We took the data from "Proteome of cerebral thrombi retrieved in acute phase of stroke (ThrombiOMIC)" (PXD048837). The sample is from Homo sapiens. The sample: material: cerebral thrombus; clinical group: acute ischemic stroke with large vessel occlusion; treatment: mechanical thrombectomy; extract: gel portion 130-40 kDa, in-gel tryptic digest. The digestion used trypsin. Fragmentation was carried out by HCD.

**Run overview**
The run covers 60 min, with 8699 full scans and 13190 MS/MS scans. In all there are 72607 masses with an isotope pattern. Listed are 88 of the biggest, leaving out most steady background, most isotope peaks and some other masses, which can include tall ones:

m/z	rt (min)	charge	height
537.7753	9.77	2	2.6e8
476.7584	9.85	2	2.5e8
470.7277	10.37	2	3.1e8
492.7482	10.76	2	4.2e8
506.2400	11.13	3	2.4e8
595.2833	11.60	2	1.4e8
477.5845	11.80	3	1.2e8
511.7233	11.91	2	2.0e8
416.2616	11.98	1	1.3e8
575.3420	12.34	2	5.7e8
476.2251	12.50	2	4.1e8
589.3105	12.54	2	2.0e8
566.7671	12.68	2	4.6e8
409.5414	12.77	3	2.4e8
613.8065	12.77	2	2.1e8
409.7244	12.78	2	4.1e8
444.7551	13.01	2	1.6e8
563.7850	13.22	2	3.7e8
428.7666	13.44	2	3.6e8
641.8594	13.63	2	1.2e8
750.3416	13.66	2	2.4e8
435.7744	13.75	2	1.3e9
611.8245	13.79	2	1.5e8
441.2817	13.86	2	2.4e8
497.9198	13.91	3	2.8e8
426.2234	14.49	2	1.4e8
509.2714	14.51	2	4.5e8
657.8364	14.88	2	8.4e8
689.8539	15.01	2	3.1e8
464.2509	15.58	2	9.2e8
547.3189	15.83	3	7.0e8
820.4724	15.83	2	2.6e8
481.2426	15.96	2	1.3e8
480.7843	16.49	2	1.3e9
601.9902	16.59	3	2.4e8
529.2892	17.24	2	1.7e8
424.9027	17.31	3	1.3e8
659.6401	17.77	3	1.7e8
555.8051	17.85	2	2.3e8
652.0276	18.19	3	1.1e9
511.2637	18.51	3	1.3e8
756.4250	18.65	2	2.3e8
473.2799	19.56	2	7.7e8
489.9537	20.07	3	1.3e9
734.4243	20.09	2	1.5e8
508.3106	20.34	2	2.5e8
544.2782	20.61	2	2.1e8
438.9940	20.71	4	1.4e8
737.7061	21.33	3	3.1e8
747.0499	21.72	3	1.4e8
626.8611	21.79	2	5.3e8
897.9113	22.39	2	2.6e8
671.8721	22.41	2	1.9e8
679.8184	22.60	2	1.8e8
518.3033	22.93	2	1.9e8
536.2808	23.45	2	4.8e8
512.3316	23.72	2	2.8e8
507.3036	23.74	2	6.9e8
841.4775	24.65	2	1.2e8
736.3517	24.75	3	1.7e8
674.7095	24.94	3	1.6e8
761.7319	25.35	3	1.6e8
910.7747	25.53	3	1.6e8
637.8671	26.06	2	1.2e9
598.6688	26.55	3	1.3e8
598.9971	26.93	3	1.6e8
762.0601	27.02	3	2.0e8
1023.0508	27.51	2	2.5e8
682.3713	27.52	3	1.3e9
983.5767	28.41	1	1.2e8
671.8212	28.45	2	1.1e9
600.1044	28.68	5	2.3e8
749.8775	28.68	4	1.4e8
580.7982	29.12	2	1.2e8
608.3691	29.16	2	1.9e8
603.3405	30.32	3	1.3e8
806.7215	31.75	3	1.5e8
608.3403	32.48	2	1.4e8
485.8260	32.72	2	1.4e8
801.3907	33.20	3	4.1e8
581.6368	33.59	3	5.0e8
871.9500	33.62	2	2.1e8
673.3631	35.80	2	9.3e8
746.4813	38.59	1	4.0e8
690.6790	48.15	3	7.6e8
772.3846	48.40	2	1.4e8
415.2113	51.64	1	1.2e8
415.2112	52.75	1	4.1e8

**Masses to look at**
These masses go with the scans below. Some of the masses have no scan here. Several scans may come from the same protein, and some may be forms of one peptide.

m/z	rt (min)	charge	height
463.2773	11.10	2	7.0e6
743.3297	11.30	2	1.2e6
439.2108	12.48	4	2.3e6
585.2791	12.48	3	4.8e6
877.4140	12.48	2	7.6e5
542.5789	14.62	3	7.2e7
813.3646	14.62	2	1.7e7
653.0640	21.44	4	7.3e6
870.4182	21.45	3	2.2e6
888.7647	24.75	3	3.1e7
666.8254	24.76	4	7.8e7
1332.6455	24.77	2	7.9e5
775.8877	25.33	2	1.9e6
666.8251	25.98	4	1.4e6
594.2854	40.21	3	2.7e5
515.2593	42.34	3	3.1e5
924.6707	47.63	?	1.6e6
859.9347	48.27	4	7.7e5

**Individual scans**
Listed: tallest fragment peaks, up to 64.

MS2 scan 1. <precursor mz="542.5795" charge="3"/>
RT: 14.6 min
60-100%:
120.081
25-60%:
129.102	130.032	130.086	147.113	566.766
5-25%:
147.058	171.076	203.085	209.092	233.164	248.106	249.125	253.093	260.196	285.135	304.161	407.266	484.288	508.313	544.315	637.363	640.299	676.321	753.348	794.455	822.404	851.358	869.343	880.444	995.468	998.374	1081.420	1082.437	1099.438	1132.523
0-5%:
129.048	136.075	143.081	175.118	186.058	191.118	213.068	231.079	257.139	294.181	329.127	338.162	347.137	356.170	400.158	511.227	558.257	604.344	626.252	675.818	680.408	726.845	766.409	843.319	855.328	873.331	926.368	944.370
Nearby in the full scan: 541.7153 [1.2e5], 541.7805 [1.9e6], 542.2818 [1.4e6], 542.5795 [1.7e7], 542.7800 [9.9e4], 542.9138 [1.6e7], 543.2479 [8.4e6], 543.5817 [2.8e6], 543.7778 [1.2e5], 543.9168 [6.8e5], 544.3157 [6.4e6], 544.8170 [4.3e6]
Interpreted peaks: 120.081 Imm-F; 129.102 y1-H2O; 130.086 y1-NH3; 147.058 a1; 147.113 y1; 248.106 a2; 249.125 TF internal; 253.093 HD internal; 257.139 FH-CO internal; 260.196 y2; 285.135 FH internal; 329.127 b3-H2O; 347.137 b3; 356.170 AFH internal; 400.158 FHD internal; 407.266 y3; 508.313 y4; 558.257 y9-NH3^2; 566.766 y9^2; 640.299 y10^2; 675.818 y11^2; 676.321 y11^2 isotope; 880.444 y7; 995.468 y8; 1132.523 y9
Peptide: C(pam)TAFHDNEETFLK
Certainty: 0.99
Alternative assignments: none

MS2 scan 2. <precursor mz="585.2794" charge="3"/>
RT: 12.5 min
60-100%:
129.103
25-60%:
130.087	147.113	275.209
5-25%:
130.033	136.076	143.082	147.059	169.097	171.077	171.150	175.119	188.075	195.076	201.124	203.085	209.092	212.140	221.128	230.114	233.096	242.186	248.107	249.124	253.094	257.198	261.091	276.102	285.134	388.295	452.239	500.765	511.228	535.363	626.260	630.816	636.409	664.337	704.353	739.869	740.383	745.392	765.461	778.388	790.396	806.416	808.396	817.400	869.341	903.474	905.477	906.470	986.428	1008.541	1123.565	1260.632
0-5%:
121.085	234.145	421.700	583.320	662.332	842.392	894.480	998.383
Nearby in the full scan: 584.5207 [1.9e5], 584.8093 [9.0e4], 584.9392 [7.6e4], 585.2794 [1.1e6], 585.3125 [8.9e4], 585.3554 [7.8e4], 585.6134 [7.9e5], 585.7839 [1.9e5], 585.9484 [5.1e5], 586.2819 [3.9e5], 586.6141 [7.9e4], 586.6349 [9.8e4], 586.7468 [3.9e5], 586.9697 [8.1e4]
Against scan 1, this peptide measures about 128.10 Da heavier. Recurring here: that scan's y1. Shifted by that mass: that scan's y2 to 388.295 (y3 here), y3 to 535.363 (y4 here), y4 to 636.409 (y5 here), y7 to 1008.541 (y8 here), y8 to 1123.565 (y9 here).
Interpreted peaks: 129.103 y1-H2O; 130.087 y1-NH3; 147.059 a1; 147.113 y1; 248.107 a2; 257.198 y2-H2O; 275.209 y2; 276.102 b2; 388.295 y3; 535.363 y4; 630.816 y10^2; 636.409 y5; 704.353 y11^2; 739.869 y12^2; 765.461 y6; 790.396 y13^2; 1008.541 y8; 1123.565 y9; 1260.632 y10
Peptide: C(pam)TAFHDNEETFLKK
Certainty: 0.99
Alternative assignments: none

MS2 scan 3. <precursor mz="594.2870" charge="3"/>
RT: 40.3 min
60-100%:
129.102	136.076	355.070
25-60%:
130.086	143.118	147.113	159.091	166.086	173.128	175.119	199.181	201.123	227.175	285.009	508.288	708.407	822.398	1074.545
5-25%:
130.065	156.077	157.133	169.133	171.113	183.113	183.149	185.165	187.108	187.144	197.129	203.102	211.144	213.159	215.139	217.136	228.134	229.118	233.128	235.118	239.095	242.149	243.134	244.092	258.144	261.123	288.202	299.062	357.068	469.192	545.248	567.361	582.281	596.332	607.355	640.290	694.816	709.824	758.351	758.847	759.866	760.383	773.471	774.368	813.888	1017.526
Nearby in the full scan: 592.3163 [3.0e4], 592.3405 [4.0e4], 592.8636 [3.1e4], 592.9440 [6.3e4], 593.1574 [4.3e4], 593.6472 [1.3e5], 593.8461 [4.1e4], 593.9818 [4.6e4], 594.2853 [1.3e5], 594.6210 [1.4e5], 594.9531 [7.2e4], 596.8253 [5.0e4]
Interpreted peaks: nothing assigned
Peptide: unknown

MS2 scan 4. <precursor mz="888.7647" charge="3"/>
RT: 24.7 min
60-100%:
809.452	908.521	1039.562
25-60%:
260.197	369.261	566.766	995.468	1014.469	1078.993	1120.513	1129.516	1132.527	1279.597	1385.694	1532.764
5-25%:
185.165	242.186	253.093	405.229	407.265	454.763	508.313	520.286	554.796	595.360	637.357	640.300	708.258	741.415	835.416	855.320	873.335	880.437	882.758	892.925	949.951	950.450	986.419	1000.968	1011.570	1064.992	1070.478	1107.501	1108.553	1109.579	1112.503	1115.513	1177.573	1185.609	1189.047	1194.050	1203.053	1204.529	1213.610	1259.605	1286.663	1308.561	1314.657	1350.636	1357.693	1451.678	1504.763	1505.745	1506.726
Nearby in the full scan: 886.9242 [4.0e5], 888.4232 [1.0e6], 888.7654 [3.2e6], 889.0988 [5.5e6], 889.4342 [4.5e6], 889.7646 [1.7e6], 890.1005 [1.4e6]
Relative to scan 1, the neutral mass is about 1038.56 Da heavier. Recurring here: that scan's y2, y3, y4, y7, y8, y9, y9^2 and y10^2. Shifted by that mass: scan 1's b3 to 1385.694 (b12 here).
Interpreted peaks: 185.165 a2; 242.186 y2-H2O; 253.093 HD internal; 260.197 y2; 369.261 b3; 405.229 b7^2; 407.265 y3; 454.763 b8^2; 508.313 y4; 520.286 b9^2; 566.766 y9^2; 595.360 b5; 637.357 y5; 640.300 y10^2; 809.452 b7; 835.416 b14^2; 880.437 y7; 882.758 precursor-H2O^3; 892.925 b15^2; 908.521 b8; 949.951 b16^2; 950.450 b16^2 isotope; 995.468 y8; 1011.570 a9; 1014.469 b17^2; 1039.562 b9; 1070.478 b18-NH3^2; 1078.993 b18^2; 1115.513 y9-NH3; 1120.513 b19-H2O^2; 1129.516 b19^2; 1132.527 y9; 1185.609 a10; 1194.050 b20-H2O^2; 1203.053 b20^2; 1213.610 b10; 1259.605 b21^2; 1279.597 y10; 1286.663 a11; 1314.657 b11; 1350.636 y11; 1357.693 a12; 1385.694 b12; 1451.678 y12; 1504.763 a13; 1532.764 b13
Peptide: LVRPEVDVMC(pam)TAFHDNEETFLK
Certainty: 0.99
Alternative assignments: none

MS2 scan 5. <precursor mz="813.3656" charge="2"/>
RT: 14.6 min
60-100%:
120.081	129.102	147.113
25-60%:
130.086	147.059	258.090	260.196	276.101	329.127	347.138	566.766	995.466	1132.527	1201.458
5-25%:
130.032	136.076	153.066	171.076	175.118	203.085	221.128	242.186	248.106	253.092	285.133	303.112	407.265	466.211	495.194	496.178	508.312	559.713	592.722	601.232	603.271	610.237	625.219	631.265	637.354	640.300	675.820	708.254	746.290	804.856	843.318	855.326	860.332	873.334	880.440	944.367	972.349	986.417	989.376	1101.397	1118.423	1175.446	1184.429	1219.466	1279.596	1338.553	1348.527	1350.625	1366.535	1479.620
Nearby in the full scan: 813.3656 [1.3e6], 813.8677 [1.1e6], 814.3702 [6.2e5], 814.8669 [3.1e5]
The same neutral mass as scan 1, at another charge and at about the same time. Shared peaks include scan 1's y3, y4, y7, y8, y9, y9^2, y10^2 and y11^2.
Interpreted peaks: 120.081 Imm-F; 129.102 y1-H2O; 130.086 y1-NH3; 147.059 a1; 147.113 y1; 242.186 y2-H2O; 248.106 a2; 253.092 HD internal; 258.090 b2-H2O; 260.196 y2; 276.101 b2; 285.133 FH internal; 329.127 b3-H2O; 347.138 b3; 407.265 y3; 495.194 b8^2; 496.178 HDNE internal; 508.312 y4; 559.713 b9^2; 566.766 y9^2; 601.232 b10-H2O^2; 603.271 a5; 610.237 b10^2; 631.265 b5; 637.354 y5; 640.300 y10^2; 675.820 y11^2; 746.290 b6; 804.856 precursor-NH3^2; 860.332 b7; 880.440 y7; 972.349 b8-NH3; 989.376 b8; 995.466 y8; 1101.397 b9-NH3; 1118.423 b9; 1132.527 y9; 1201.458 b10-H2O; 1219.466 b10; 1279.596 y10; 1348.527 b11-H2O; 1350.625 y11; 1366.535 b11; 1479.620 b12
Peptide: C(pam)TAFHDNEETFLK
Certainty: 0.99
Alternative assignments: none

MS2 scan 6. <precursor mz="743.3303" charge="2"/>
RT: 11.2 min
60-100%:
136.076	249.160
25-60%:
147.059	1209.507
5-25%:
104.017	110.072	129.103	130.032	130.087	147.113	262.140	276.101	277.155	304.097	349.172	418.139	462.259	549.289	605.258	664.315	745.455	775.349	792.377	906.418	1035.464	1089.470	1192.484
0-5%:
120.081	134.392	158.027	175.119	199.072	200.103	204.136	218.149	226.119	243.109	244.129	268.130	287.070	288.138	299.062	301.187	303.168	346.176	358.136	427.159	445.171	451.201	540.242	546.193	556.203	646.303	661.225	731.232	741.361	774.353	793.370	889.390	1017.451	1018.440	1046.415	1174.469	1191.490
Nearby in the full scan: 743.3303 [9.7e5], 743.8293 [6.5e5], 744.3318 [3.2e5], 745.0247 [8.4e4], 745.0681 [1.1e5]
Interpreted peaks: 129.103 y1-H2O; 130.087 y1-NH3; 136.076 Imm-Y; 147.113 y1; 243.109 NQ internal; 244.129 y2-H2O; 249.160 a2; 262.140 y2; 276.101 C(pam)E-CO internal; 277.155 b2; 288.138 IC(pam) internal; 304.097 C(pam)E internal; 349.172 y3; 358.136 NQD internal; 418.139 C(pam)EN internal; 445.171 NQDS internal; 451.201 b3; 462.259 y4; 549.289 y5; 605.258 y10^2; 646.303 y6-H2O; 664.315 y6; 775.349 y7-NH3; 792.377 y7; 889.390 y8-NH3; 906.418 y8; 1017.451 y9-H2O; 1018.440 y9-NH3; 1035.464 y9; 1191.490 y10-H2O; 1192.484 y10-NH3; 1209.507 y10
Peptide: YIC(pam)ENQDSISS(fo)K
Certainty: 0.90
Alternative assignments: none

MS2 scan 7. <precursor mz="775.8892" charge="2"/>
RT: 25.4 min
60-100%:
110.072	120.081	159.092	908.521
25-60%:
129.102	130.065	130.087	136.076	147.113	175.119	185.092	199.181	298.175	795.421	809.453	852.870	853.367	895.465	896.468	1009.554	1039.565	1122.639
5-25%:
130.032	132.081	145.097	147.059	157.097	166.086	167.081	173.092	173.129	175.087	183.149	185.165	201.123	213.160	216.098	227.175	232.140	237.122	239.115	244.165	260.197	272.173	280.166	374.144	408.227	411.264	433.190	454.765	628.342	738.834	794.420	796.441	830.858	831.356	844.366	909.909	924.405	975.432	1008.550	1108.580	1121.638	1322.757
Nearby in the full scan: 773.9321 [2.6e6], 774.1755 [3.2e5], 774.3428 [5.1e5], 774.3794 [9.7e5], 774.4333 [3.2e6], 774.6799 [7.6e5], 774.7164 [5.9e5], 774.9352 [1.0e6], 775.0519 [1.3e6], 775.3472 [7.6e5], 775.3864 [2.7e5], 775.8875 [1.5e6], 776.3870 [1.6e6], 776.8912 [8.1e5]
Relative to scan 4, this peptide measures about 1113.51 Da lighter. The peaks in common include scan 4's b7, b8, b8^2 and b9. Shifted by that mass: that scan's y10 to 166.086 (y1 here), y11 to 237.122 (y2 here).
Interpreted peaks: 120.081 Imm-F; 166.086 y1; 185.165 a2; 213.160 b2; 237.122 y2; 454.765 b8^2; 809.453 b7; 908.521 b8; 1039.565 b9
Peptide: LVRPEVDVMC(pam)TAF
Certainty: 0.99
Alternative assignments: none

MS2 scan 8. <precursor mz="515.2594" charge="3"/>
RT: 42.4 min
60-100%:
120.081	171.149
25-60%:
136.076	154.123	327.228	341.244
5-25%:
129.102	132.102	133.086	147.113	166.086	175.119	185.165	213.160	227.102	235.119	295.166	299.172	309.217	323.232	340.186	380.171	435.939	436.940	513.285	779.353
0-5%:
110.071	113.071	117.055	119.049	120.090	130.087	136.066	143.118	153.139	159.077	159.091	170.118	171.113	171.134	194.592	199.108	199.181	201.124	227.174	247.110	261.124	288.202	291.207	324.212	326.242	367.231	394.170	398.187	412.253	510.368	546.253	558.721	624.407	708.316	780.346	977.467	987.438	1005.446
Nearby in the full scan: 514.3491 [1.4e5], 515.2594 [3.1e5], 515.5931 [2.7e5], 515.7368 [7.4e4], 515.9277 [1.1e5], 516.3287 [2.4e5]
Interpreted peaks: 110.071 Imm-H; 120.081 Imm-F; 136.076 Imm-Y; 166.086 y1; 235.119 b2; 340.186 PEL internal; 380.171 b3-H2O; 398.187 b3; 708.316 b5; 779.353 b6; 987.438 b8-H2O; 1005.446 b8
Peptide: HPYFYAPELLFF
Certainty: 0.65
Alternative assignments: none

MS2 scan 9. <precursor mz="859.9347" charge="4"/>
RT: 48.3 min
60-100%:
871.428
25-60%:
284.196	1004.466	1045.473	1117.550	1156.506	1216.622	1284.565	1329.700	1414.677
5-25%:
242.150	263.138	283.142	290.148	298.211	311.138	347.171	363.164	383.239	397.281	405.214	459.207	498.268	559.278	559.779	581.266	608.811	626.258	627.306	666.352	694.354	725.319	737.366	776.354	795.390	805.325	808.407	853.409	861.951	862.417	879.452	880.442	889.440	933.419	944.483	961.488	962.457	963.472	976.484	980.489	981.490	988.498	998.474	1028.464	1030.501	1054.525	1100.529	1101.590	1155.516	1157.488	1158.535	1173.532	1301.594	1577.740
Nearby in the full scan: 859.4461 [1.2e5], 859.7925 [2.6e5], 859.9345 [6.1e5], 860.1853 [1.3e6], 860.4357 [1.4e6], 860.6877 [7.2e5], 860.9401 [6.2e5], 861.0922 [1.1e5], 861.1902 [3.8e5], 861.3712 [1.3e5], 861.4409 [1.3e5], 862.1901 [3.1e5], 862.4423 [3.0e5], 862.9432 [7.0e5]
Interpreted peaks: 242.150 LQ internal; 284.196 ALV internal; 290.148 AFA internal; 298.211 LIA internal; 347.171 FAQ internal; 363.164 AQY internal; 383.239 y3; 397.281 ALVL internal; 405.214 QYL internal; 498.268 y4; 559.278 b10^2; 559.779 b10^2 isotope; 608.811 b11^2; 626.258 PFEDH internal; 627.306 y5; 725.319 PFEDHV internal; 805.325 b7; 853.409 y13^2; 871.428 y7; 933.419 b8; 962.457 y15^2; 1004.466 b9; 1045.473 y8; 1054.525 y17^2; 1100.529 b10-NH3; 1117.550 b10; 1155.516 y9-H2O; 1156.506 y9-NH3; 1173.532 y9; 1216.622 b11; 1284.565 y10-NH3; 1301.594 y10; 1329.700 b12; 1414.677 y11; 1577.740 y12
Peptide: DLGEENFKALVLIAFAQYLQQC(pam)PFEDHVK
Certainty: 0.99
Alternative assignments: none

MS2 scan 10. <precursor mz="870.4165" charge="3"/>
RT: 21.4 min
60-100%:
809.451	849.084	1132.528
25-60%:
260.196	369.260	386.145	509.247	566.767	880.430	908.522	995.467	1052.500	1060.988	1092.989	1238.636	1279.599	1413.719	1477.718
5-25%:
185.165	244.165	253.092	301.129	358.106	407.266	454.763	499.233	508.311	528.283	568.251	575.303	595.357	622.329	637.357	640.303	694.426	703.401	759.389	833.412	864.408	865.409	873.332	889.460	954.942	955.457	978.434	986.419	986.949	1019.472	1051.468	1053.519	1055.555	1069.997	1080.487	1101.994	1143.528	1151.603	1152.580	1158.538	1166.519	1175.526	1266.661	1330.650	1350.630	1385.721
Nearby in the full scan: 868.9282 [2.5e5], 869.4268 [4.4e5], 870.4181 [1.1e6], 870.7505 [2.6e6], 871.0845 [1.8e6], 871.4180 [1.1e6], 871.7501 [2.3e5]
Relative to scan 4, the neutral mass is about 55.04 Da lighter. Recurring here: that scan's y4, y5, y8, y9, y9^2, y10, y10^2 and y11. Moved by the same mass, divided by the ion's charge: scan 4's b12 to 1330.650, b13 to 1477.718, b15^2 to 865.409, b17^2 to 986.949, b18^2 to 1051.468.
Interpreted peaks: 185.165 a2; 253.092 HD internal; 260.196 y2; 369.260 b3; 407.266 y3; 454.763 b8^2; 508.311 y4; 528.283 b9^2; 566.767 y9^2; 595.357 b5; 637.357 y5; 640.303 y10^2; 694.426 b6; 809.451 b7; 849.084 precursor-CH4SO^3; 864.408 precursor-H2O^3; 865.409 b15^2; 908.522 b8; 978.434 y8-NH3; 986.949 b17^2; 995.467 y8; 1051.468 b18^2; 1055.555 b9; 1092.989 b19-H2O^2; 1101.994 b19^2; 1132.528 y9; 1166.519 b20-H2O^2; 1175.526 b20^2; 1279.599 y10; 1330.650 b12; 1350.630 y11; 1413.719 b13-CH4SO; 1477.718 b13
Peptide: LVRPEVDVM(ox)CTAFHDNEETFLK
Certainty: 0.99
Alternative assignments: none

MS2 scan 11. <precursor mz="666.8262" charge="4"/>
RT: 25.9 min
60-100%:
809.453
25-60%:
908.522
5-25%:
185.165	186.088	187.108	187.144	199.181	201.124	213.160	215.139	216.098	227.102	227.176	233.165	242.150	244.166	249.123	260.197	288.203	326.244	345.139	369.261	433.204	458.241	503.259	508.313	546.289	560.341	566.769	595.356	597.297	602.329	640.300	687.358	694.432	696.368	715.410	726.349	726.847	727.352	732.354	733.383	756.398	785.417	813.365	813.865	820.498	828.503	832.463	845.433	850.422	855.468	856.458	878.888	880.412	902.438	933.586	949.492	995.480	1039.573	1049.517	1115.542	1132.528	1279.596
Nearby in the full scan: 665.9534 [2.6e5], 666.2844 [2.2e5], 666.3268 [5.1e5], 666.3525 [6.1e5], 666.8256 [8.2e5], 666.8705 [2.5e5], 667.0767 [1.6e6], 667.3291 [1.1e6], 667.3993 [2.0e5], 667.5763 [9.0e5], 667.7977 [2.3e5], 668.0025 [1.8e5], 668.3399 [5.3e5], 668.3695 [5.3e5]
The same neutral mass as scan 4, in a different charge state. Shared peaks include scan 4's b7, b8, y2, y4, y9, y9^2, y10 and y10^2.
Interpreted peaks: 185.165 a2; 213.160 b2; 227.102 PE internal; 249.123 TF internal; 260.197 y2; 369.261 b3; 508.313 y4; 566.769 y9^2; 595.356 b5; 640.300 y10^2; 694.432 b6; 726.349 y12^2; 726.847 y12^2 isotope; 727.352 y12^2 2nd isotope; 809.453 b7; 813.365 y13^2; 813.865 y13^2 isotope; 878.888 y14^2; 908.522 b8; 1132.528 y9; 1279.596 y10
Peptide: LVRPEVDVMC(pam)TAFHDNEETFLK
Certainty: 0.99
Alternative assignments: none

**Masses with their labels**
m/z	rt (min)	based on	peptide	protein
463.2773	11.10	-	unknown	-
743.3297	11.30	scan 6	YIC(pam)ENQDSISS(fo)K	ALB
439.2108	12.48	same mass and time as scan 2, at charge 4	C(pam)TAFHDNEETFLKK	ALB
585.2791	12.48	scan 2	C(pam)TAFHDNEETFLKK	ALB
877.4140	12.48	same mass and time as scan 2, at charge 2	C(pam)TAFHDNEETFLKK	ALB
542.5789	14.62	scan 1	C(pam)TAFHDNEETFLK	ALB
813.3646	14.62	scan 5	C(pam)TAFHDNEETFLK	ALB
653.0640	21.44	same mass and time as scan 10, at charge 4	LVRPEVDVM(ox)CTAFHDNEETFLK	ALB
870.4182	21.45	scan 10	LVRPEVDVM(ox)CTAFHDNEETFLK	ALB
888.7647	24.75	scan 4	LVRPEVDVMC(pam)TAFHDNEETFLK	ALB
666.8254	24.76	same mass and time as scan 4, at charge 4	LVRPEVDVMC(pam)TAFHDNEETFLK	ALB
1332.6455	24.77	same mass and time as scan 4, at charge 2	LVRPEVDVMC(pam)TAFHDNEETFLK	ALB
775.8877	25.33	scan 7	LVRPEVDVMC(pam)TAF	ALB
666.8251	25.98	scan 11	LVRPEVDVMC(pam)TAFHDNEETFLK	ALB
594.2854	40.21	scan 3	unknown	-
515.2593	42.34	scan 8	HPYFYAPELLFF (uncertain)	ALB, if the peptide is right
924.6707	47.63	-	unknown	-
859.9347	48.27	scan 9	DLGEENFKALVLIAFAQYLQQC(pam)PFEDHVK	ALB

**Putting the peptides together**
- Scans 1, 2, 4, 5, 6, 7, 9, 10 and 11: 6 peptides of Albumin (ALB, P02768). These scans cover residues 37-65, 139-161 and 287-298 of its 609 residues. Scan 8 may belong here too.